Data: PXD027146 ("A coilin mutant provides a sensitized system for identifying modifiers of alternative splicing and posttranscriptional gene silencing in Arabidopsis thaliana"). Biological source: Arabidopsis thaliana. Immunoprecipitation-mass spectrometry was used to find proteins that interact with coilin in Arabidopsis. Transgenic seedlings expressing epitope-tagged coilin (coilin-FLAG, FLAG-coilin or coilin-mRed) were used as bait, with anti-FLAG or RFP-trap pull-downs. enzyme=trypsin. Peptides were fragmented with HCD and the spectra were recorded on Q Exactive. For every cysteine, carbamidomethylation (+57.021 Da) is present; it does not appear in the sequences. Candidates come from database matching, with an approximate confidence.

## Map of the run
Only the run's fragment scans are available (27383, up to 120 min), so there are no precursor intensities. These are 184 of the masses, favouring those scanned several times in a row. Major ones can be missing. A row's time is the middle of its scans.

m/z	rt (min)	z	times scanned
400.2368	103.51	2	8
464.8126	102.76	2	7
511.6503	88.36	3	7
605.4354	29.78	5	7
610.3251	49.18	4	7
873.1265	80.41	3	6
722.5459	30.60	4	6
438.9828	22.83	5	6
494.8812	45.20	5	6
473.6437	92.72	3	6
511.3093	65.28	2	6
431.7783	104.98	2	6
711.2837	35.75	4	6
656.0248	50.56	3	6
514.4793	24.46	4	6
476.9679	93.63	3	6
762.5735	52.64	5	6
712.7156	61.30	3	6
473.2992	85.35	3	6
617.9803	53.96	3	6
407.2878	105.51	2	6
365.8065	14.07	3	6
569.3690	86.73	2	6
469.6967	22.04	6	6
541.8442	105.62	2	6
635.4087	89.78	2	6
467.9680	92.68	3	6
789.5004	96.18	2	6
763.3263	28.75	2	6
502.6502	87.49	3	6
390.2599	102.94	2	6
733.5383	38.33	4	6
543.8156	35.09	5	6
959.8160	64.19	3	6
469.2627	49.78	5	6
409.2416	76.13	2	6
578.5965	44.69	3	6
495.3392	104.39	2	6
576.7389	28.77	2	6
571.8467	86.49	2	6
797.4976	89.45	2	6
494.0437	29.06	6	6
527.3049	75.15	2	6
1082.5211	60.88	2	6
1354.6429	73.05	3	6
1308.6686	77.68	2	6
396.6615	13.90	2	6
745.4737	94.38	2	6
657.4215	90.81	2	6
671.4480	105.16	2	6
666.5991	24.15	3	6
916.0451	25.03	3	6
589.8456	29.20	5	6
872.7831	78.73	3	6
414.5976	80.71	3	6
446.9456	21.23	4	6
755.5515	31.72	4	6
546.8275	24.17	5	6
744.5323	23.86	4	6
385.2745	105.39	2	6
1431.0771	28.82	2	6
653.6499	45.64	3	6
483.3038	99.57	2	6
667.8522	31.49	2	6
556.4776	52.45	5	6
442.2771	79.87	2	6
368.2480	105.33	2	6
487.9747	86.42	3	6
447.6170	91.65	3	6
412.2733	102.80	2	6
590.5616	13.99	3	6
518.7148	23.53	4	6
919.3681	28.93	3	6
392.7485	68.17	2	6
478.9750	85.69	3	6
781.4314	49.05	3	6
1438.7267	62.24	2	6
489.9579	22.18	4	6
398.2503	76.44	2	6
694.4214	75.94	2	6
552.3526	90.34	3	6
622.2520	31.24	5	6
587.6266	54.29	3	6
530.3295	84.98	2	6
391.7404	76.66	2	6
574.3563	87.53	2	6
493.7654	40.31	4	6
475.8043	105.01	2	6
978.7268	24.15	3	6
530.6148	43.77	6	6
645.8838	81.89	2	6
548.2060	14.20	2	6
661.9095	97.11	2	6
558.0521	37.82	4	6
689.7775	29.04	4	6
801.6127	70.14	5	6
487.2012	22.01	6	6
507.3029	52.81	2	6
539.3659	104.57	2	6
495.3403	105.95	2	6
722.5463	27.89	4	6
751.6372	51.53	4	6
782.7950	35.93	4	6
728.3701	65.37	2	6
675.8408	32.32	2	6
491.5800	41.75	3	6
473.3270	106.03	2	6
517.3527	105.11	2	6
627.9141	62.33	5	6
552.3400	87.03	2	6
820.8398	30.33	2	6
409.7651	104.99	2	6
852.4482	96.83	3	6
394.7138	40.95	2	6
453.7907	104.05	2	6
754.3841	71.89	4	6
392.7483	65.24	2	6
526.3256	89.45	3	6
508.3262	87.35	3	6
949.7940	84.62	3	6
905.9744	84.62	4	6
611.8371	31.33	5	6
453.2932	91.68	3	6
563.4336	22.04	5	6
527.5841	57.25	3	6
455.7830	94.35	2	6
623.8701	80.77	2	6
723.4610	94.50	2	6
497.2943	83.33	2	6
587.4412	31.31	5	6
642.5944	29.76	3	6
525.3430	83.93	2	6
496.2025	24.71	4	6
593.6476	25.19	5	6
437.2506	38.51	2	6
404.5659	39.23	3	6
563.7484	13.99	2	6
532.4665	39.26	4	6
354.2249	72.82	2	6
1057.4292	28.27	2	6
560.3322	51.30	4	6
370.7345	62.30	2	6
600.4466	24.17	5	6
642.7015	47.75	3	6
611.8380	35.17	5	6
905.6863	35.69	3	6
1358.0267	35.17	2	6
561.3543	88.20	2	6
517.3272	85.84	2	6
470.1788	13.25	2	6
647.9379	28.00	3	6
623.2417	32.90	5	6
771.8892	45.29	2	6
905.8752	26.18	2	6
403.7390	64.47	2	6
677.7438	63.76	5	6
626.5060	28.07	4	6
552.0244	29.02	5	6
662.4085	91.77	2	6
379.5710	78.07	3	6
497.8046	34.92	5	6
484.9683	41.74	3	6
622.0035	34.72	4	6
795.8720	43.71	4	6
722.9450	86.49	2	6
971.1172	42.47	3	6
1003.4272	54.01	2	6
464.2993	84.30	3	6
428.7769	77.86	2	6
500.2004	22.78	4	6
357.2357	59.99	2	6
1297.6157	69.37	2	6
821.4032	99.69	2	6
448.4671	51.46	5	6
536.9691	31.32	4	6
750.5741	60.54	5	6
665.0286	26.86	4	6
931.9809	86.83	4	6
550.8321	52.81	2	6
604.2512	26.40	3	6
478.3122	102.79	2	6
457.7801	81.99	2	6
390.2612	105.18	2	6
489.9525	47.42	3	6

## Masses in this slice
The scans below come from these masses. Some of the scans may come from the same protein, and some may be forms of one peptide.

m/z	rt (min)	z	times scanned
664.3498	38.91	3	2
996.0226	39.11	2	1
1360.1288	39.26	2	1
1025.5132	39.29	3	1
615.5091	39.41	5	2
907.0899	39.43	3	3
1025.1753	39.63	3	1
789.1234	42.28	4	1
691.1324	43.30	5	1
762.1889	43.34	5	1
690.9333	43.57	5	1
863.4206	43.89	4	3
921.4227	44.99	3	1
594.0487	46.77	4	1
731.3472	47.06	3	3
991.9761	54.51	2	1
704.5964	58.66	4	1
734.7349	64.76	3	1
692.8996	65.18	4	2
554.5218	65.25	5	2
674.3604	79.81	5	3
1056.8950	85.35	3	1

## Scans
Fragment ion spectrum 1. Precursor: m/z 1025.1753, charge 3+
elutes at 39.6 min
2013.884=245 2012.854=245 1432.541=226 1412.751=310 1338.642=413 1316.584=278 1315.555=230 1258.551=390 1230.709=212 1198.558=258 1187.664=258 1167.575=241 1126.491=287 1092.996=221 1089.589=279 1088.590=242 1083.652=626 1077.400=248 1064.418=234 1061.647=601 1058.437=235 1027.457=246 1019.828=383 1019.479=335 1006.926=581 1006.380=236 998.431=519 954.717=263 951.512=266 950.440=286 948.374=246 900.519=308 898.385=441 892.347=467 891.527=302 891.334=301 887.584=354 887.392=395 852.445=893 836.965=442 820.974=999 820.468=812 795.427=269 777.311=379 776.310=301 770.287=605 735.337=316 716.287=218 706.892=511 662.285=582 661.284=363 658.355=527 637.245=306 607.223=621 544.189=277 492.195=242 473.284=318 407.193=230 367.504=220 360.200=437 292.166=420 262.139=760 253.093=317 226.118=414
Potential peptides:
1) LIKAHGTAVGLPSEDDMGNSEVGHNALGAGR (confidence 0.90)
Source protein: Probable 2,3-bisphosphoglycerate-independent phosphoglycerate mutase 2 (PGM2, Q9M9K1) (or a close relative)
Explained peaks:
m/z 360.200: y4
m/z 473.284: y5
m/z 658.355: y7
m/z 795.427: y8
m/z 852.445: y9
m/z 951.512: y10
m/z 1167.575: y12
m/z 1338.642: y14
m/z 735.337: y15^2
m/z 2012.854: y20
m/z 1006.926: y20^2
m/z 891.527: b9
m/z 1061.647: b11
m/z 998.431: y20-NH3^2
m/z 1019.479: p-NH3^3

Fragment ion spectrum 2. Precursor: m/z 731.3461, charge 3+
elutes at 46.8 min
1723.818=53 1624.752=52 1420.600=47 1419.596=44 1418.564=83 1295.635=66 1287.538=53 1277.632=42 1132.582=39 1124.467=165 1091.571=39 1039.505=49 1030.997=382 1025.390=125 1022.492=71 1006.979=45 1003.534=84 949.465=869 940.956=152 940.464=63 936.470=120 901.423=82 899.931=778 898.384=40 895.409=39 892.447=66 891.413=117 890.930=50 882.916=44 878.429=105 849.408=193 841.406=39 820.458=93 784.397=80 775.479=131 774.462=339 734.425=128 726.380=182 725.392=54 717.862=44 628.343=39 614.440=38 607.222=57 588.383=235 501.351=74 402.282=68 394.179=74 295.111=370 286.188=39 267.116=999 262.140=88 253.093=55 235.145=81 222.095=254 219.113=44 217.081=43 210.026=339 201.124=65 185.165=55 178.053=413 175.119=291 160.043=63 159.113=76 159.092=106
Potential peptides:
1) MYVTMDRYENDWSVVKR (confidence 0.99)
Source protein: Probable 2,3-bisphosphoglycerate-independent phosphoglycerate mutase 2 (PGM2, Q9M9K1)
Explained peaks:
m/z 175.119: y1
m/z 402.282: y3
m/z 501.351: y4
m/z 588.383: y5
m/z 774.462: y6
m/z 1003.534: y8
m/z 1132.582: y9
m/z 1295.635: y10
m/z 726.380: y11^2
m/z 849.408: y13^2
m/z 899.931: y14^2
m/z 949.465: y15^2
m/z 1030.997: y16^2
m/z 295.111: b2
m/z 394.179: b3
m/z 1418.564: b11
m/z 286.188: y2-NH3
m/z 1277.632: y10-H2O
m/z 717.862: y11-NH3^2
m/z 890.930: y14-H2O^2
m/z 891.413: y14-NH3^2
m/z 940.464: y15-H2O^2
m/z 940.956: y15-NH3^2
m/z 1022.492: y16-NH3^2
m/z 267.116: a2
m/z 201.124: VT internal
m/z 159.092: W immonium

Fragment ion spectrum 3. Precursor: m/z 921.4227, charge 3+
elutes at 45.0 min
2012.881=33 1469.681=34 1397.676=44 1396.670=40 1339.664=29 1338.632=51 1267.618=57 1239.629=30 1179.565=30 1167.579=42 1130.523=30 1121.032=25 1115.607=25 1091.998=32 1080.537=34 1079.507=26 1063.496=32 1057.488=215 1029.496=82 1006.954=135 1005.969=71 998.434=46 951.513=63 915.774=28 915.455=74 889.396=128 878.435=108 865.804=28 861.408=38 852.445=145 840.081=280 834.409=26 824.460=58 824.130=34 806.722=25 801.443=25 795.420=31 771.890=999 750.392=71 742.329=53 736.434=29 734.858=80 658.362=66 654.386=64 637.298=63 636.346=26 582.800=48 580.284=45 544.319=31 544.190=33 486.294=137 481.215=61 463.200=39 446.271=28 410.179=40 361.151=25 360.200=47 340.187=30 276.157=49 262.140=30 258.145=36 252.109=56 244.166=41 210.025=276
Relative to scan 1, the neutral mass is about 311.26 Da lighter. The peaks in common include scan 1's y4, y7, y8, y9, y10, y12, y14 and y20. Shifted by that mass: that scan's b9 to 580.284 (b6 here), b11 to 750.392 (b8 here).
Potential peptides:
1) (carb)-AHGTAVGLPSEDDMGNSEVGHNALGAGR (confidence 0.85)
Source protein: Probable 2,3-bisphosphoglycerate-independent phosphoglycerate mutase 2 (PGM2, Q9M9K1) (or a close relative)
Explained peaks:
m/z 360.200: y4
m/z 544.319: y6
m/z 658.362: y7
m/z 795.420: y8
m/z 852.445: y9
m/z 951.513: y10
m/z 1080.537: y11
m/z 1167.579: y12
m/z 1338.632: y14
m/z 1469.681: y15
m/z 2012.881: y20
m/z 1006.954: y20^2
m/z 1091.998: y22^2
m/z 252.109: b2
m/z 410.179: b4
m/z 481.215: b5
m/z 580.284: b6
m/z 637.298: b7
m/z 750.392: b8
m/z 1063.496: b11
m/z 998.434: y20-NH3^2
m/z 463.200: b5-H2O
m/z 544.190: PSEDD internal

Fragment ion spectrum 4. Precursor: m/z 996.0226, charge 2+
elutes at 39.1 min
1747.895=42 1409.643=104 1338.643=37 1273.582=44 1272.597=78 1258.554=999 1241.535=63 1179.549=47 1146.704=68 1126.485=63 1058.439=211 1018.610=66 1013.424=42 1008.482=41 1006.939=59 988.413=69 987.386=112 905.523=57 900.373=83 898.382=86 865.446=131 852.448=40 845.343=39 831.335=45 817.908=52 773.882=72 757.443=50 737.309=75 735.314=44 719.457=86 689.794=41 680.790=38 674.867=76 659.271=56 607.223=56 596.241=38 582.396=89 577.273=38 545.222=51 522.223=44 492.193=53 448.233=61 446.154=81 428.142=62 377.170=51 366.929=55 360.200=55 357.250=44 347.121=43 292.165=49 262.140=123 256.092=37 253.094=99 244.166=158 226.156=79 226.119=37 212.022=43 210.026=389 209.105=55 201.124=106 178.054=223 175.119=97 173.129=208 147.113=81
Potential peptides:
1) (ac)-GSSGDVNWKLADHPKLPK (confidence 0.99)
Source protein: Probable 2,3-bisphosphoglycerate-independent phosphoglycerate mutase 2 (PGM2, Q9M9K1)
Explained peaks:
m/z 147.113: y1
m/z 244.166: y2
m/z 357.250: y3
m/z 582.396: y5
m/z 719.457: y6
m/z 905.523: y8
m/z 1018.610: y9
m/z 1146.704: y10
m/z 446.154: b5
m/z 545.222: b6
m/z 659.271: b7
m/z 845.343: b8
m/z 1272.597: b12
m/z 1409.643: b13
m/z 817.908: b15^2
m/z 1747.895: b16
m/z 226.156: y2-H2O
m/z 256.092: b3-H2O
m/z 428.142: b5-H2O
m/z 865.446: b16-H2O^2
m/z 347.121: SSGD internal

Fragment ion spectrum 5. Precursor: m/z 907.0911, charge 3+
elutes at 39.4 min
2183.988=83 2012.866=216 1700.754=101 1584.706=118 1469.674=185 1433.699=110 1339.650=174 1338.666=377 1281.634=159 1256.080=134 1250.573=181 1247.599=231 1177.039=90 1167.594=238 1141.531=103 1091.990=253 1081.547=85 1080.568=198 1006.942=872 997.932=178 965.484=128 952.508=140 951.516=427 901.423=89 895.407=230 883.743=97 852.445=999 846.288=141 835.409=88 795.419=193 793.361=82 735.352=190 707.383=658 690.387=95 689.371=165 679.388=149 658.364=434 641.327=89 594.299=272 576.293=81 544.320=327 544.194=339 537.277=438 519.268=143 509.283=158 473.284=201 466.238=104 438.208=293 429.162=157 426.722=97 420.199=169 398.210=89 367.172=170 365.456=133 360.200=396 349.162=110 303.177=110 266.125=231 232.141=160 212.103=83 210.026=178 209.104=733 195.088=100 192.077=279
Against scan 3, this peptide measures about 42.99 Da lighter. Recurring here: scan 3's y8, y9, y10, y12, y15, y20, y20^2 and y22^2. Moved by the same mass: scan 3's b6 to 537.277, b7 to 594.299, b8 to 707.383.
Potential peptides:
1) AHGTAVGLPSEDDMGNSEVGHNALGAGR (confidence 0.99)
Source protein: Probable 2,3-bisphosphoglycerate-independent phosphoglycerate mutase 2 (PGM2, Q9M9K1) (or a close relative)
Explained peaks:
m/z 232.141: y2
m/z 303.177: y3
m/z 360.200: y4
m/z 473.284: y5
m/z 544.320: y6
m/z 658.364: y7
m/z 795.419: y8
m/z 398.210: y8^2
m/z 852.445: y9
m/z 426.722: y9^2
m/z 951.516: y10
m/z 1080.568: y11
m/z 1167.594: y12
m/z 1281.634: y13
m/z 641.327: y13^2
m/z 1338.666: y14
m/z 1469.674: y15
m/z 735.352: y15^2
m/z 1584.706: y16
m/z 2012.866: y20
m/z 1006.942: y20^2
m/z 1091.990: y22^2
m/z 1141.531: y23^2
m/z 1177.039: y24^2
m/z 1256.080: y26^2
m/z 209.104: b2
m/z 266.125: b3
m/z 367.172: b4
m/z 438.208: b5
m/z 537.277: b6
m/z 594.299: b7
m/z 707.383: b8
m/z 1250.573: b13
m/z 835.409: y9-NH3
m/z 997.932: y20-H2O^2
m/z 349.162: b4-H2O
m/z 420.199: b5-H2O
m/z 519.268: b6-H2O
m/z 576.293: b7-H2O
m/z 689.371: b8-H2O
m/z 509.283: a6
m/z 679.388: a8
m/z 901.423: p-NH3^3
m/z 195.088: HG internal
m/z 429.162: PSED internal

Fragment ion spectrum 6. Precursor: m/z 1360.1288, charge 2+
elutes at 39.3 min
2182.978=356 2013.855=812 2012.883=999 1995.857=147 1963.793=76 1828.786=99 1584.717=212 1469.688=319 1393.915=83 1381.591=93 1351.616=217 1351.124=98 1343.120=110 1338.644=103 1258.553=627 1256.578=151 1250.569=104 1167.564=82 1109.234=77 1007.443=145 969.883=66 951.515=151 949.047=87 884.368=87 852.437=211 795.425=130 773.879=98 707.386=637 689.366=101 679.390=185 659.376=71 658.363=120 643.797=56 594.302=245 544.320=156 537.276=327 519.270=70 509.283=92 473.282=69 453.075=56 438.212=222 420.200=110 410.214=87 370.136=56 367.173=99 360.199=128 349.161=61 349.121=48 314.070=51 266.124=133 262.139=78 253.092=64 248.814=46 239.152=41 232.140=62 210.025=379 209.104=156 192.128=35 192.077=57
Same neutral mass as scan 5, at another charge and at about the same time. Shared peaks include scan 5's y7, y8, y9, y10, y14, y15, y16 and y20.
Potential peptides:
1) AHGTAVGLPSEDDMGNSEVGHNALGAGR (confidence 0.99)
Source protein: Probable 2,3-bisphosphoglycerate-independent phosphoglycerate mutase 2 (PGM2, Q9M9K1) (or a close relative)
Explained peaks:
m/z 232.140: y2
m/z 360.199: y4
m/z 473.282: y5
m/z 544.320: y6
m/z 658.363: y7
m/z 795.425: y8
m/z 852.437: y9
m/z 951.515: y10
m/z 1167.564: y12
m/z 1338.644: y14
m/z 1469.688: y15
m/z 1584.717: y16
m/z 1828.786: y18
m/z 2012.883: y20
m/z 2182.978: y22
m/z 209.104: b2
m/z 266.124: b3
m/z 367.173: b4
m/z 438.212: b5
m/z 537.276: b6
m/z 594.302: b7
m/z 707.386: b8
m/z 1250.569: b13
m/z 1381.591: b14
m/z 1995.857: y20-NH3
m/z 349.161: b4-H2O
m/z 420.200: b5-H2O
m/z 519.270: b6-H2O
m/z 689.366: b8-H2O
m/z 410.214: a5
m/z 509.283: a6
m/z 679.390: a8
m/z 1351.124: p-H2O^2
m/z 1351.616: p-NH3^2

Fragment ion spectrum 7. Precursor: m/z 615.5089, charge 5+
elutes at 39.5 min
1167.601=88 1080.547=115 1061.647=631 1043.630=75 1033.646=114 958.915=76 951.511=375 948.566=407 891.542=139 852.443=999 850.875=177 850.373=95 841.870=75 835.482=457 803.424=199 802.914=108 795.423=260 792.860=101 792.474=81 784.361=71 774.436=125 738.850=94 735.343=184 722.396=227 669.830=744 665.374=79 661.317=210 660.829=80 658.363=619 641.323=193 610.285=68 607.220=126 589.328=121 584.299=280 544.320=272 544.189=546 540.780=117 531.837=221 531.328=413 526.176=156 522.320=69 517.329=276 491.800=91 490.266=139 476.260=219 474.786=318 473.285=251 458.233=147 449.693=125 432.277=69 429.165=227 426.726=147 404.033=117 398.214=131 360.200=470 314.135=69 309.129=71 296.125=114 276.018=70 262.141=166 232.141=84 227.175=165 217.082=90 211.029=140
The same neutral mass as scan 1, in a different charge state and at about the same time. The peaks in common include that scan's b11, y4, y5, y7, y8, y9, y10 and y15^2.
Potential peptides:
1) LIKAHGTAVGLPSEDDMGNSEVGHNALGAGR (confidence 0.99)
Source protein: Probable 2,3-bisphosphoglycerate-independent phosphoglycerate mutase 2 (PGM2, Q9M9K1) (or a close relative)
Explained peaks:
m/z 232.141: y2
m/z 360.200: y4
m/z 473.285: y5
m/z 544.320: y6
m/z 658.363: y7
m/z 795.423: y8
m/z 398.214: y8^2
m/z 852.443: y9
m/z 426.726: y9^2
m/z 951.511: y10
m/z 476.260: y10^2
m/z 1080.547: y11
m/z 540.780: y11^2
m/z 584.299: y12^2
m/z 641.323: y13^2
m/z 669.830: y14^2
m/z 735.343: y15^2
m/z 792.860: y16^2
m/z 850.373: y17^2
m/z 227.175: b2
m/z 792.474: b8
m/z 891.542: b9
m/z 948.566: b10
m/z 474.786: b10^2
m/z 1061.647: b11
m/z 531.328: b11^2
m/z 802.914: b16^2
m/z 660.829: y14-H2O^2
m/z 661.317: y14-NH3^2
m/z 841.870: y17-NH3^2
m/z 1043.630: b11-H2O
m/z 522.320: b11-H2O^2
m/z 1033.646: a11
m/z 217.082: SE internal
m/z 296.125: PSE-H2O internal
m/z 309.129: GHN internal
m/z 314.135: PSE internal
m/z 429.165: PSED internal
m/z 544.189: PSEDD internal
m/z 850.875: y17^2 M+1

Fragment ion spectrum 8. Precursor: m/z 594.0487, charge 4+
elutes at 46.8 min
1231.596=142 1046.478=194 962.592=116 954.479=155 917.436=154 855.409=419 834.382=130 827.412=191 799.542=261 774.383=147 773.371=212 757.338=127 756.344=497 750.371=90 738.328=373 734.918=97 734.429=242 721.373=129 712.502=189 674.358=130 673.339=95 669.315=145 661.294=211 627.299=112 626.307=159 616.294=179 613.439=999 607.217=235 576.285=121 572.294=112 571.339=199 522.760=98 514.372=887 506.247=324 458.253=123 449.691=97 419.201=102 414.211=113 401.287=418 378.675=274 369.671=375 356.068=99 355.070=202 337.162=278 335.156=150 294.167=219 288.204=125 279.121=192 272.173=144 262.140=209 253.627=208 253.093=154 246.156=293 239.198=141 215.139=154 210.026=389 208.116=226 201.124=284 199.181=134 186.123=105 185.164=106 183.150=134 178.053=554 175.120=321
Potential peptides:
1) GEMKGSAITGPIGKECADLWPR (confidence 0.90)
Source protein: Large ribosomal subunit protein uL14x/uL14z/uL14y (RPL23A, P49690)
Explained peaks:
m/z 175.120: y1
m/z 272.173: y2
m/z 458.253: y3
m/z 571.339: y4
m/z 917.436: y7
m/z 1046.478: y8
m/z 1231.596: y10
m/z 616.294: y10^2
m/z 721.373: y12^2
m/z 661.294: b7
m/z 774.383: b8
m/z 506.247: b11-H2O^2

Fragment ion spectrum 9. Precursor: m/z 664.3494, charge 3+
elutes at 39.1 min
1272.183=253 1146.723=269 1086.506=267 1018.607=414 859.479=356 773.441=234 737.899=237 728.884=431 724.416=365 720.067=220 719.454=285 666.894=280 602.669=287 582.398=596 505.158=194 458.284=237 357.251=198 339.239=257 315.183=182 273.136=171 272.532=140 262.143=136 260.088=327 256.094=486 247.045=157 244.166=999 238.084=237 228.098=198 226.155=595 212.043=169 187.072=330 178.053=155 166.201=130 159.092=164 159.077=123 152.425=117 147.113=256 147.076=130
Same neutral mass as scan 4, at another charge and at about the same time. The peaks in common include scan 4's y1, y2, y3, y5, y6 and y9.
Potential peptides:
1) (ac)-GSSGDVNWKLADHPKLPK (confidence 0.99)
Source protein: Probable 2,3-bisphosphoglycerate-independent phosphoglycerate mutase 2 (PGM2, Q9M9K1)
Explained peaks:
m/z 147.113: y1
m/z 244.166: y2
m/z 357.251: y3
m/z 582.398: y5
m/z 719.454: y6
m/z 1018.607: y9
m/z 666.894: y11^2
m/z 773.441: y13^2
m/z 859.479: y15^2
m/z 187.072: b2
m/z 226.155: y2-H2O
m/z 339.239: y3-H2O
m/z 256.094: b3-H2O
m/z 159.077: a2
m/z 260.088: SGD internal
m/z 315.183: WK internal
m/z 159.092: W immonium

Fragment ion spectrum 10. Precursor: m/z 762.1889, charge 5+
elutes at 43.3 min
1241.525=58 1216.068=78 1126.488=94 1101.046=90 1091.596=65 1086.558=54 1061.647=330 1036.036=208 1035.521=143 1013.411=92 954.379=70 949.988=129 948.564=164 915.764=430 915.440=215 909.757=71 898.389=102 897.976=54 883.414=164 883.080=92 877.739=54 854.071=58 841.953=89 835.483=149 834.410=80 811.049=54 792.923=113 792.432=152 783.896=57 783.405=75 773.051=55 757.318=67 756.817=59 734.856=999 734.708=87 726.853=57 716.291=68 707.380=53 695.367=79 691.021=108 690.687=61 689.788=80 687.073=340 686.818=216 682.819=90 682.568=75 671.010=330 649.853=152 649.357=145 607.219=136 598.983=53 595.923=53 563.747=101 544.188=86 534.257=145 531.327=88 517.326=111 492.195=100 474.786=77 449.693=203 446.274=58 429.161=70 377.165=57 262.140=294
Potential peptides:
1) LIKAHGTAVGLPSEDDMGNSEVGHNALGAGRIYAQGAK isolated at M+2 (confidence 0.90)
Source protein: Probable 2,3-bisphosphoglycerate-independent phosphoglycerate mutase 2 (PGM2, Q9M9K1)
Explained peaks:
m/z 1091.596: y11
m/z 792.432: y16^2
m/z 841.953: y17^2
m/z 949.988: y19^2
m/z 1035.521: y21^2
m/z 690.687: y21^3
m/z 1101.046: y22^2
m/z 1216.068: y24^2
m/z 811.049: y24^3
m/z 854.071: y25^3
m/z 883.080: y26^3
m/z 915.440: y27^3
m/z 446.274: b9^2
m/z 948.564: b10
m/z 474.786: b10^2
m/z 1061.647: b11
m/z 531.327: b11^2
m/z 783.896: y16-NH3^2
m/z 897.976: y18-NH3^2
m/z 429.161: PSED internal
m/z 544.188: PSEDD internal
m/z 691.021: y21^3 M+1
m/z 883.414: y26^3 M+1

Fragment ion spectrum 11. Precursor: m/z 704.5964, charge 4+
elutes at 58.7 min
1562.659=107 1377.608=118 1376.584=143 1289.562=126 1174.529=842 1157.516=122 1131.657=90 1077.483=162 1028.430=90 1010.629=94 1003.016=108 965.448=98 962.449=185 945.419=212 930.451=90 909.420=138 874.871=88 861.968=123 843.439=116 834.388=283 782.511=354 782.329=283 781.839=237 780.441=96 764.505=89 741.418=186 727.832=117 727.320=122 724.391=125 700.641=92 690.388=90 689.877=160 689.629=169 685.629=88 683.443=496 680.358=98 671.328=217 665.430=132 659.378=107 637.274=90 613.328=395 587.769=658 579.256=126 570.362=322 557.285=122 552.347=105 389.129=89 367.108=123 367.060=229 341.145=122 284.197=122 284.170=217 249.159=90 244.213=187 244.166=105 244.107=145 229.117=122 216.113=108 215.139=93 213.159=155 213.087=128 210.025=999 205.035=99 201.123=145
Potential peptides:
1) GKTIGLIVLDGWGESDPDQYNCIHK (confidence 0.99)
Source protein: Probable 2,3-bisphosphoglycerate-independent phosphoglycerate mutase 2 (PGM2, Q9M9K1)
Explained peaks:
m/z 284.170: y2
m/z 557.285: y4
m/z 671.328: y5
m/z 834.388: y6
m/z 962.449: y7
m/z 1077.483: y8
m/z 1174.529: y9
m/z 587.769: y9^2
m/z 1289.562: y10
m/z 1376.584: y11
m/z 1562.659: y13
m/z 781.839: y13^2
m/z 874.871: y14^2
m/z 570.362: b6
m/z 683.443: b7
m/z 782.511: b8
m/z 1010.629: b10
m/z 945.419: y7-NH3
m/z 1157.516: y9-NH3
m/z 579.256: y9-NH3^2
m/z 552.347: b6-H2O
m/z 665.430: b7-H2O
m/z 764.505: b8-H2O
m/z 201.123: LD-CO internal
m/z 213.087: DP internal
m/z 213.159: IV internal
m/z 215.139: TI internal
m/z 216.113: GW-CO internal
m/z 229.117: LD internal
m/z 244.107: GW internal
m/z 284.197: IGL internal
m/z 341.145: PDQ internal
m/z 389.129: GESD internal

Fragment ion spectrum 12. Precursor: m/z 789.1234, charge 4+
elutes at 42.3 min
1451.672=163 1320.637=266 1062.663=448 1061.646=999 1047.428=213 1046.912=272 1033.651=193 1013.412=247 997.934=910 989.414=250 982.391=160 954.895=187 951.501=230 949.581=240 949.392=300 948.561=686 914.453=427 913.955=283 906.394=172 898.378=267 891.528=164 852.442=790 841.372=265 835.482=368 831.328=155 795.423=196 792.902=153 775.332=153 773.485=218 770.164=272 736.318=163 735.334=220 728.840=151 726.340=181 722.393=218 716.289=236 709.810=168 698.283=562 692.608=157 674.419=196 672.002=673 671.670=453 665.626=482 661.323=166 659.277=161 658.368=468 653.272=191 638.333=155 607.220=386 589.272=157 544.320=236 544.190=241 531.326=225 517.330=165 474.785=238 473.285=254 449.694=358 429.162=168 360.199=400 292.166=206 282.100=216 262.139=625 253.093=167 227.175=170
Against scan 7, the neutral mass is about 79.96 Da heavier. Shared peaks include scan 7's b11, b11^2, y4, y5, y6, y7, y8 and y9. Shifted by that mass, divided by the ion's charge: that scan's y14^2 to 709.810, y15^2 to 775.332.
Potential peptides:
1) LIKAHGTAVGLPSEDDMGNS(ph)EVGHNALGAGR (confidence 0.95)
Source protein: Probable 2,3-bisphosphoglycerate-independent phosphoglycerate mutase 2 (PGM2, Q9M9K1) (or a close relative)
Explained peaks:
m/z 360.199: y4
m/z 473.285: y5
m/z 544.320: y6
m/z 658.368: y7
m/z 795.423: y8
m/z 852.442: y9
m/z 709.810: y14^2
m/z 775.332: y15^2
m/z 1046.912: y20^2
m/z 698.283: y20^3
m/z 227.175: b2
m/z 948.561: b10
m/z 474.785: b10^2
m/z 1061.646: b11
m/z 531.326: b11^2
m/z 1320.637: y14-H3PO4
m/z 1451.672: y15-H3PO4
m/z 726.340: y15-H3PO4^2
m/z 841.372: y17-H3PO4^2
m/z 997.934: y20-H3PO4^2
m/z 1033.651: a11
m/z 429.162: PSED internal
m/z 544.190: PSEDD internal

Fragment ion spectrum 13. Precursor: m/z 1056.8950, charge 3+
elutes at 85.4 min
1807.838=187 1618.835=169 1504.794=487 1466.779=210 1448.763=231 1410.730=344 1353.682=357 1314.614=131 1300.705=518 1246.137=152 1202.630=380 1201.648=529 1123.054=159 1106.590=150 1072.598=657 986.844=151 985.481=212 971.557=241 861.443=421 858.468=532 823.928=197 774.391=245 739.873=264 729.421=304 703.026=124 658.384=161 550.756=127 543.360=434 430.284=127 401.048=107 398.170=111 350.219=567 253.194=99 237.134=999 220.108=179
Potential peptides:
1) VHILTDGRDVLDGSSVGFVETLEADLAALR (confidence 0.90)
Source protein: Probable 2,3-bisphosphoglycerate-independent phosphoglycerate mutase 2 (PGM2, Q9M9K1)
Explained peaks:
m/z 430.284: y4
m/z 543.360: y5
m/z 658.384: y6
m/z 729.421: y7
m/z 858.468: y8
m/z 971.557: y9
m/z 1072.598: y10
m/z 1201.648: y11
m/z 1300.705: y12
m/z 1504.794: y14
m/z 1353.682: y26^2
m/z 1466.779: y28^2
m/z 237.134: b2
m/z 350.219: b3
m/z 1106.590: b10
m/z 739.873: b14^2
m/z 861.443: b17^2
m/z 1202.630: b11-NH3
m/z 774.391: b15-H2O^2
m/z 823.928: b16-H2O^2

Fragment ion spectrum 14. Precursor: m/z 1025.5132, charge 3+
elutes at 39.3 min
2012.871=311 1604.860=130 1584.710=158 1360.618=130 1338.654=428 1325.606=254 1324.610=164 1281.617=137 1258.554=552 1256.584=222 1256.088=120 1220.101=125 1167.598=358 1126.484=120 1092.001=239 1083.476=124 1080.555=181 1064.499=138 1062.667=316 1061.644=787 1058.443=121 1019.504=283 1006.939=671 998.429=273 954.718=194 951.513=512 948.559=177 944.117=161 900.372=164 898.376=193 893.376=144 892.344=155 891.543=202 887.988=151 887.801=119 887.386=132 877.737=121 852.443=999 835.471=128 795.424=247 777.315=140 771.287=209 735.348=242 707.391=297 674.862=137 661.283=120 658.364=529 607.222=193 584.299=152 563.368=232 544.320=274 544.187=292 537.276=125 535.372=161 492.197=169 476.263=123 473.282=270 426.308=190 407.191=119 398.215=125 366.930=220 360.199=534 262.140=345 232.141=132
Potential peptides:
1) LIKAHGTAVGLPSEDDMGNSEVGHNALGAGR isolated at M+1 (confidence 0.99)
Source protein: Probable 2,3-bisphosphoglycerate-independent phosphoglycerate mutase 2 (PGM2, Q9M9K1) (or a close relative)
Explained peaks:
m/z 232.141: y2
m/z 360.199: y4
m/z 473.282: y5
m/z 544.320: y6
m/z 658.364: y7
m/z 795.424: y8
m/z 398.215: y8^2
m/z 852.443: y9
m/z 951.513: y10
m/z 476.263: y10^2
m/z 1080.555: y11
m/z 1167.598: y12
m/z 584.299: y12^2
m/z 1281.617: y13
m/z 1338.654: y14
m/z 735.348: y15^2
m/z 1584.710: y16
m/z 2012.871: y20
m/z 1006.939: y20^2
m/z 1092.001: y22^2
m/z 1256.088: y26^2
m/z 1324.610: y27^2
m/z 426.308: b4
m/z 563.368: b5
m/z 891.543: b9
m/z 948.559: b10
m/z 1061.644: b11
m/z 998.429: y20-NH3^2
m/z 1083.476: y22-NH3^2
m/z 535.372: a5
m/z 1019.504: p-NH3^3
m/z 544.187: PSEDD internal
m/z 1256.584: y26^2 M+1

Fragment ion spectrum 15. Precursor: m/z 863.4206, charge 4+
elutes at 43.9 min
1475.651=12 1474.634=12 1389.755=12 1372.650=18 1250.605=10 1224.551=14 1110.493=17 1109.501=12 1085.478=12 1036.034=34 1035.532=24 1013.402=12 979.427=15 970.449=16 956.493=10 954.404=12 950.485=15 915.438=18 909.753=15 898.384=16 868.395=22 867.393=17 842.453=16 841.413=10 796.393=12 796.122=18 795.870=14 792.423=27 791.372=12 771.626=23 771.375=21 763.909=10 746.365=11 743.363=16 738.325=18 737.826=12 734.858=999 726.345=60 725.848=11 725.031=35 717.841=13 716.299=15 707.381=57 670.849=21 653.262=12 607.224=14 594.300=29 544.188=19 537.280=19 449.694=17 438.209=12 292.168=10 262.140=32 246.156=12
Against scan 5, the neutral mass is about 731.40 Da heavier. Shared peaks include scan 5's b5, b6, b7 and b8. Moved by the same mass, divided by the ion's charge: scan 5's y7 to 1389.755 (y14 here), y8^2 to 763.909 (y15^2 here), y9^2 to 792.423 (y16^2 here), y20^2 to 1372.650 (y27^2 here).
Potential peptides:
1) AHGTAVGLPSEDDMGNSEVGHNALGAGRIYAQGAK (confidence 0.60)
Source protein: Probable 2,3-bisphosphoglycerate-independent phosphoglycerate mutase 2 (PGM2, Q9M9K1), if the peptide is right
Explained peaks:
m/z 1389.755: y14
m/z 763.909: y15^2
m/z 792.423: y16^2
m/z 1035.532: y21^2
m/z 1372.650: y27^2
m/z 915.438: y27^3
m/z 438.209: b5
m/z 537.280: b6
m/z 594.300: b7
m/z 707.381: b8
m/z 954.404: b20-NH3^2
m/z 1036.034: y21^2 M+1

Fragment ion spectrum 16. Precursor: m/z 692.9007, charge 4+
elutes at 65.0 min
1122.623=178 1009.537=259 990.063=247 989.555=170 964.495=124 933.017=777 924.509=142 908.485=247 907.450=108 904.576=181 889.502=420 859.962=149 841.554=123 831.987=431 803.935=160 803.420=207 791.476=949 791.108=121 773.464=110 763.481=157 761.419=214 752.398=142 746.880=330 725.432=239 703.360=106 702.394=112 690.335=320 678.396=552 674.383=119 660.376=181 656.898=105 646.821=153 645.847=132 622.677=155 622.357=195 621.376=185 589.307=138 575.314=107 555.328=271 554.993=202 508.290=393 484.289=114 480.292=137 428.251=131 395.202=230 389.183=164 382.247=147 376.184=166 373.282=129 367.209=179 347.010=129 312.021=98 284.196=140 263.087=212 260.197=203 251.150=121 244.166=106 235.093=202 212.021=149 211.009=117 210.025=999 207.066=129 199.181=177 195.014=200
Potential peptides:
1) GTVHLIGLLSDGGVHSRLDQVQLLLK (confidence 0.99)
Source protein: Probable 2,3-bisphosphoglycerate-independent phosphoglycerate mutase 2 (PGM2, Q9M9K1)
Explained peaks:
m/z 260.197: y2
m/z 373.282: y3
m/z 841.554: y7
m/z 656.898: y11^2
m/z 725.432: y12^2
m/z 831.987: y15^2
m/z 554.993: y15^3
m/z 889.502: y16^2
m/z 933.017: y17^2
m/z 622.357: y17^3
m/z 989.555: y18^2
m/z 395.202: b4
m/z 508.290: b5
m/z 621.376: b6
m/z 678.396: b7
m/z 791.476: b8
m/z 904.576: b9
m/z 660.376: b14^2
m/z 924.509: y17-NH3^2
m/z 773.464: b8-H2O
m/z 367.209: a4
m/z 480.292: a5
m/z 763.481: a8
m/z 251.150: HL internal
m/z 284.196: LIG internal
m/z 555.328: y15^3 M+1
m/z 990.063: y18^2 M+1

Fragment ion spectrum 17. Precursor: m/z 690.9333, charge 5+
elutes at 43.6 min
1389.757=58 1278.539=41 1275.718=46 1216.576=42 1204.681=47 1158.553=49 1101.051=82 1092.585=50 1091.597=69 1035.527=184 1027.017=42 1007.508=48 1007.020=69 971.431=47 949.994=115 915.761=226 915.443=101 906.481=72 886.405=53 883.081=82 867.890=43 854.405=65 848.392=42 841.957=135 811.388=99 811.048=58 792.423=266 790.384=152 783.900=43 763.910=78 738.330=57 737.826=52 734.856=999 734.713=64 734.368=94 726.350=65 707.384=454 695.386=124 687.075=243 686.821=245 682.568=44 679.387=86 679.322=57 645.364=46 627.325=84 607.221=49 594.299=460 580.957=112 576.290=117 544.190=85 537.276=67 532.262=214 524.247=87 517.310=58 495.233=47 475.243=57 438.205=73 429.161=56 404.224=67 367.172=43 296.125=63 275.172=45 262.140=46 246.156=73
Relative to scan 5, the neutral mass is about 731.38 Da heavier. The peaks in common include scan 5's b4, b5, b6, b7 and b8. Shifted by that mass, divided by the ion's charge: that scan's y4 to 1091.597 (y11 here), y5 to 1204.681 (y12 here), y6 to 1275.718 (y13 here), y7 to 1389.757 (y14 here), y8^2 to 763.910 (y15^2 here).
Potential peptides:
1) AHGTAVGLPSEDDMGNSEVGHNALGAGRIYAQGAK (confidence 0.99)
Source protein: Probable 2,3-bisphosphoglycerate-independent phosphoglycerate mutase 2 (PGM2, Q9M9K1)
Explained peaks:
m/z 275.172: y3
m/z 1091.597: y11
m/z 1204.681: y12
m/z 1275.718: y13
m/z 1389.757: y14
m/z 695.386: y14^2
m/z 763.910: y15^2
m/z 792.423: y16^2
m/z 841.957: y17^2
m/z 906.481: y18^2
m/z 949.994: y19^2
m/z 1007.020: y20^2
m/z 1035.527: y21^2
m/z 1101.051: y22^2
m/z 734.368: y22^3
m/z 1158.553: y23^2
m/z 811.048: y24^3
m/z 883.081: y26^3
m/z 367.172: b4
m/z 438.205: b5
m/z 537.276: b6
m/z 594.299: b7
m/z 707.384: b8
m/z 1027.017: y21-NH3^2
m/z 576.290: b7-H2O
m/z 679.387: a8
m/z 429.161: PSED internal
m/z 544.190: PSEDD internal
m/z 811.388: y24^3 M+1

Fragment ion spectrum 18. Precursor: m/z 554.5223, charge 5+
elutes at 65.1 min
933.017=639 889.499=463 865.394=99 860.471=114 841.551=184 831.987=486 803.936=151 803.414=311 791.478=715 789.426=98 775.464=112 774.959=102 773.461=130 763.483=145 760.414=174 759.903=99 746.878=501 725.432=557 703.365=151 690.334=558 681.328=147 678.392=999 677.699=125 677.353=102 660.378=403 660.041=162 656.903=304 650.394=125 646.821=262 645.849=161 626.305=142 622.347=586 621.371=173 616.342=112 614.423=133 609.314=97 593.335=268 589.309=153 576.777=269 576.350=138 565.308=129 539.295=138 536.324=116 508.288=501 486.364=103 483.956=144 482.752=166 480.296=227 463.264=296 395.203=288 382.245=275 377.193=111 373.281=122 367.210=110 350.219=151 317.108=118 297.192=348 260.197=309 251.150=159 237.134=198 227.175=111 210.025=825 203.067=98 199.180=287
The same neutral mass as scan 16, in a different charge state and at about the same time. Recurring here: that scan's y3, y7, y11^2, y12^2, y15^2, y16^2, y17^2 and y17^3.
Potential peptides:
1) GTVHLIGLLSDGGVHSRLDQVQLLLK (confidence 0.99)
Source protein: Probable 2,3-bisphosphoglycerate-independent phosphoglycerate mutase 2 (PGM2, Q9M9K1)
Explained peaks:
m/z 260.197: y2
m/z 373.281: y3
m/z 486.364: y4
m/z 614.423: y5
m/z 841.551: y7
m/z 656.903: y11^2
m/z 725.432: y12^2
m/z 483.956: y12^3
m/z 774.959: y13^2
m/z 831.987: y15^2
m/z 889.499: y16^2
m/z 593.335: y16^3
m/z 933.017: y17^2
m/z 622.347: y17^3
m/z 660.041: y18^3
m/z 395.203: b4
m/z 508.288: b5
m/z 621.371: b6
m/z 678.392: b7
m/z 791.478: b8
m/z 377.193: b4-H2O
m/z 773.461: b8-H2O
m/z 367.210: a4
m/z 480.296: a5
m/z 650.394: a7
m/z 763.483: a8
m/z 199.180: LI-CO internal
m/z 203.067: SD internal
m/z 227.175: LI internal
m/z 237.134: VH internal
m/z 251.150: HL internal
m/z 317.108: SDGG internal
m/z 350.219: VHL internal
m/z 775.464: y13^2 M+1

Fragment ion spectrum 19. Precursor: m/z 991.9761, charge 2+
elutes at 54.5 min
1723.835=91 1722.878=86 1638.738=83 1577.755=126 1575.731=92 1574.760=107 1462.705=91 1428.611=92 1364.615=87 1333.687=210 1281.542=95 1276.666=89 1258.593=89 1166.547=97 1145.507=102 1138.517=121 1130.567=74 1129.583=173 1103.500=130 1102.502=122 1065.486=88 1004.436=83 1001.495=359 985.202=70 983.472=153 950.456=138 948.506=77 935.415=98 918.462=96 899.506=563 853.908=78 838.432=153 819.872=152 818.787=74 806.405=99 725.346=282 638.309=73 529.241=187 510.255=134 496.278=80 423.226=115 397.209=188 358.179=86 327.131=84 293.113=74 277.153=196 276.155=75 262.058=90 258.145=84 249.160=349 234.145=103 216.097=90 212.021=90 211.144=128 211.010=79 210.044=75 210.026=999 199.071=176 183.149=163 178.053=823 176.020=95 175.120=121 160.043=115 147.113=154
Potential peptides:
1) IYEDEGFKYISQSFEK (confidence 0.99)
Source protein: Probable 2,3-bisphosphoglycerate-independent phosphoglycerate mutase 2 (PGM2, Q9M9K1)
Explained peaks:
m/z 147.113: y1
m/z 276.155: y2
m/z 423.226: y3
m/z 510.255: y4
m/z 638.309: y5
m/z 725.346: y6
m/z 838.432: y7
m/z 1001.495: y8
m/z 1129.583: y9
m/z 1276.666: y10
m/z 1333.687: y11
m/z 1462.705: y12
m/z 1577.755: y13
m/z 853.908: y14^2
m/z 935.415: y15^2
m/z 277.153: b2
m/z 1145.507: b9
m/z 1258.593: b10
m/z 258.145: y2-H2O
m/z 249.160: a2
m/z 983.472: p-NH3^2

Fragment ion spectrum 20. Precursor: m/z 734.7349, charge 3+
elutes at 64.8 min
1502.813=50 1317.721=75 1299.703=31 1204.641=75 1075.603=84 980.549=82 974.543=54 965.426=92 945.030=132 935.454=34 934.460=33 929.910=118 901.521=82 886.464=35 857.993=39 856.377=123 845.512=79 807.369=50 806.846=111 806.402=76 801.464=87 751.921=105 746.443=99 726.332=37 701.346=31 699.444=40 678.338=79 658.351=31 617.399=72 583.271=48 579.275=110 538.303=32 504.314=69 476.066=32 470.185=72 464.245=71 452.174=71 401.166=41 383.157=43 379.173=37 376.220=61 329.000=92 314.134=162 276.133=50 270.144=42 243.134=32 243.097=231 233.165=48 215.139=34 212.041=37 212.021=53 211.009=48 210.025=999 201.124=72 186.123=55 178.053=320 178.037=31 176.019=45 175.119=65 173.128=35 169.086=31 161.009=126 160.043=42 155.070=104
Potential peptides:
1) (ac)-AEASSLVGKLETEVEIKASAK (confidence 0.99)
Source protein: MLP-like protein 43 (MLP43, Q9SSK5)
Explained peaks:
m/z 376.220: y4
m/z 504.314: y5
m/z 617.399: y6
m/z 746.443: y7
m/z 845.512: y8
m/z 974.543: y9
m/z 1075.603: y10
m/z 538.303: y10^2
m/z 1204.641: y11
m/z 1317.721: y12
m/z 1502.813: y14
m/z 751.921: y14^2
m/z 801.464: y15^2
m/z 857.993: y16^2
m/z 901.521: y17^2
m/z 945.030: y18^2
m/z 980.549: y19^2
m/z 243.097: b2
m/z 314.134: b3
m/z 401.166: b4
m/z 201.124: y2-NH3
m/z 1299.703: y12-H2O
m/z 383.157: b4-H2O
m/z 470.185: b5-H2O
m/z 583.271: b6-H2O

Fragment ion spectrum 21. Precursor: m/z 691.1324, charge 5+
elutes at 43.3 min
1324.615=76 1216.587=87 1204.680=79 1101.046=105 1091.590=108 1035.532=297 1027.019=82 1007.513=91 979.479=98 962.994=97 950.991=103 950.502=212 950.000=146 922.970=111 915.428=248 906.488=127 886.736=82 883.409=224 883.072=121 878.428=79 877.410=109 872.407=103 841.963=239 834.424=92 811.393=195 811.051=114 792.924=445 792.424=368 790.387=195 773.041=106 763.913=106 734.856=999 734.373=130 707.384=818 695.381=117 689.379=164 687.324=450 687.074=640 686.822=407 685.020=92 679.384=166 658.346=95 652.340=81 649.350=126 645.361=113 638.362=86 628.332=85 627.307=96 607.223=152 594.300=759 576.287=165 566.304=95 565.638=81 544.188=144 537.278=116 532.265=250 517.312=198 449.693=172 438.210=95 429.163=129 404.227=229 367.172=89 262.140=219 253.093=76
Potential peptides:
1) AHGTAVGLPSEDDMGNSEVGHNALGAGRIYAQGAK isolated at M+1 (confidence 0.85)
2) AHGTAVGLPSEDDMGN(deam)SEVGHNALGAGRIYAQGAK (confidence 0.15)
Source protein: Probable 2,3-bisphosphoglycerate-independent phosphoglycerate mutase 2 (PGM2, Q9M9K1)
Explained peaks under the best match:
m/z 1091.590: y11
m/z 1204.680: y12
m/z 638.362: y13^2
m/z 695.381: y14^2
m/z 763.913: y15^2
m/z 792.424: y16^2
m/z 841.963: y17^2
m/z 906.488: y18^2
m/z 950.000: y19^2
m/z 1035.532: y21^2
m/z 1101.046: y22^2
m/z 734.373: y22^3
m/z 811.051: y24^3
m/z 883.072: y26^3
m/z 915.428: y27^3
m/z 367.172: b4
m/z 438.210: b5
m/z 537.278: b6
m/z 594.300: b7
m/z 707.384: b8
m/z 1027.019: y21-NH3^2
m/z 576.287: b7-H2O
m/z 689.379: b8-H2O
m/z 566.304: a7
m/z 679.384: a8
m/z 429.163: PSED internal
m/z 544.188: PSEDD internal
m/z 792.924: y16^2 M+1
m/z 811.393: y24^3 M+1
m/z 883.409: y26^3 M+1
m/z 950.502: y19^2 M+1

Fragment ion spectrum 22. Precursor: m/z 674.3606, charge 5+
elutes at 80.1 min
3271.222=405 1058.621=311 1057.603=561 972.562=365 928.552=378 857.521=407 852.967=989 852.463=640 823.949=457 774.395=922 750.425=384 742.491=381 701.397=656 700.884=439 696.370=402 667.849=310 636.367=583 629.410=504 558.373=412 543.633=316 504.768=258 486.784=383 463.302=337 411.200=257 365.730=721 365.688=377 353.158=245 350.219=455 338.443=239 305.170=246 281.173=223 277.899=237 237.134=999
Potential peptides:
1) VHILTDGRDVLDGSSVGFVETLEADLAALRAK (confidence 0.99)
Source protein: Probable 2,3-bisphosphoglycerate-independent phosphoglycerate mutase 2 (PGM2, Q9M9K1)
Explained peaks:
m/z 558.373: y5
m/z 629.410: y6
m/z 742.491: y7
m/z 857.521: y8
m/z 928.552: y9
m/z 1057.603: y10
m/z 636.367: y12^2
m/z 700.884: y13^2
m/z 750.425: y14^2
m/z 823.949: y15^2
m/z 852.463: y16^2
m/z 237.134: b2
m/z 350.219: b3
m/z 463.302: b4
m/z 667.849: b12^2
m/z 696.370: b13^2
m/z 774.395: b15-H2O^2
m/z 852.967: y16^2 M+1

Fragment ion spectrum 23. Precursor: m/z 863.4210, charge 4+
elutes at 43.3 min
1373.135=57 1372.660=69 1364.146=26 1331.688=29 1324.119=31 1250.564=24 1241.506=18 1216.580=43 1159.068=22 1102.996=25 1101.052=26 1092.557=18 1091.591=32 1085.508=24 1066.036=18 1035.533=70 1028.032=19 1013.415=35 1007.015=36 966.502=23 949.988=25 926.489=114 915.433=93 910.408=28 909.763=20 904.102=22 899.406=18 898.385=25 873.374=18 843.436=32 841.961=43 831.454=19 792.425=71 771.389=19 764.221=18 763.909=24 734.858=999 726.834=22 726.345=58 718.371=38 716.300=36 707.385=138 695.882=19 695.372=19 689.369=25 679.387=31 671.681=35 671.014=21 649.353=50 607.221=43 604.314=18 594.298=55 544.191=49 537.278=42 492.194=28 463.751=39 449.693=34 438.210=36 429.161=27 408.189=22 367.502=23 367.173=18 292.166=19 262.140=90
Same neutral mass as scan 17, in a different charge state and at about the same time. Shared peaks include that scan's y14^2, y15^2, y16^2, y17^2, y19^2, y20^2, y21^2 and y22^2.
Potential peptides:
1) AHGTAVGLPSEDDMGNSEVGHNALGAGRIYAQGAK (confidence 0.90)
Source protein: Probable 2,3-bisphosphoglycerate-independent phosphoglycerate mutase 2 (PGM2, Q9M9K1)
Explained peaks:
m/z 1091.591: y11
m/z 695.372: y14^2
m/z 763.909: y15^2
m/z 792.425: y16^2
m/z 841.961: y17^2
m/z 949.988: y19^2
m/z 1007.015: y20^2
m/z 671.681: y20^3
m/z 1035.533: y21^2
m/z 1101.052: y22^2
m/z 1324.119: y26^2
m/z 1372.660: y27^2
m/z 915.433: y27^3
m/z 367.173: b4
m/z 438.210: b5
m/z 537.278: b6
m/z 594.298: b7
m/z 707.385: b8
m/z 1250.564: b13
m/z 1364.146: y27-NH3^2
m/z 689.369: b8-H2O
m/z 679.387: a8
m/z 429.161: PSED internal
m/z 544.191: PSEDD internal

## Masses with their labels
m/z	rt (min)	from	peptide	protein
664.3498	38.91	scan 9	(ac)-GSSGDVNWKLADHPKLPK	PGM2
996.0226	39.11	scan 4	(ac)-GSSGDVNWKLADHPKLPK	PGM2
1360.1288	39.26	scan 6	AHGTAVGLPSEDDMGNSEVGHNALGAGR	PGM2 (or a close relative)
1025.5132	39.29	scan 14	LIKAHGTAVGLPSEDDMGNSEVGHNALGAGR isolated at M+1	PGM2 (or a close relative)
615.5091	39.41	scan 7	LIKAHGTAVGLPSEDDMGNSEVGHNALGAGR	PGM2 (or a close relative)
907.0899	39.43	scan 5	AHGTAVGLPSEDDMGNSEVGHNALGAGR	PGM2 (or a close relative)
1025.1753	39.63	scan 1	LIKAHGTAVGLPSEDDMGNSEVGHNALGAGR	PGM2 (or a close relative)
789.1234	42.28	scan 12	LIKAHGTAVGLPSEDDMGNS(ph)EVGHNALGAGR	PGM2 (or a close relative)
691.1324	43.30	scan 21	AHGTAVGLPSEDDMGNSEVGHNALGAGRIYAQGAK isolated at M+1	PGM2
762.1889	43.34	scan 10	LIKAHGTAVGLPSEDDMGNSEVGHNALGAGRIYAQGAK isolated at M+2	PGM2
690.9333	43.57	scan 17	AHGTAVGLPSEDDMGNSEVGHNALGAGRIYAQGAK	PGM2
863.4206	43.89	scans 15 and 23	AHGTAVGLPSEDDMGNSEVGHNALGAGRIYAQGAK	PGM2
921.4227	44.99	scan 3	(carb)-AHGTAVGLPSEDDMGNSEVGHNALGAGR	PGM2 (or a close relative)
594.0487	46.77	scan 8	GEMKGSAITGPIGKECADLWPR	RPL23A
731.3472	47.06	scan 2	MYVTMDRYENDWSVVKR	PGM2
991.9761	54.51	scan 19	IYEDEGFKYISQSFEK	PGM2
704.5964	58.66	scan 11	GKTIGLIVLDGWGESDPDQYNCIHK	PGM2
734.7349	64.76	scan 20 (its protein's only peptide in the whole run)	(ac)-AEASSLVGKLETEVEIKASAK	MLP43 (rests on one peptide)
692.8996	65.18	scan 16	GTVHLIGLLSDGGVHSRLDQVQLLLK	PGM2
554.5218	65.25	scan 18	GTVHLIGLLSDGGVHSRLDQVQLLLK	PGM2
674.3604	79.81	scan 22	VHILTDGRDVLDGSSVGFVETLEADLAALRAK	PGM2
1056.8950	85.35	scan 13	VHILTDGRDVLDGSSVGFVETLEADLAALR	PGM2

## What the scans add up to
- Scans 1, 2, 3, 4, 5, 6, 7, 9, 10, 11, 12, 13, 14, 16, 17, 18, 19, 21, 22 and 23: 11 peptides of Probable 2,3-bisphosphoglycerate-independent phosphoglycerate mutase 2 (PGM2, Q9M9K1). These scans cover residues 2-44, 63-100, 111-152, 164-195 and 208-224 of its 560 residues. 2 of the peptides could also come from a close relative. Scan 15 may belong here too.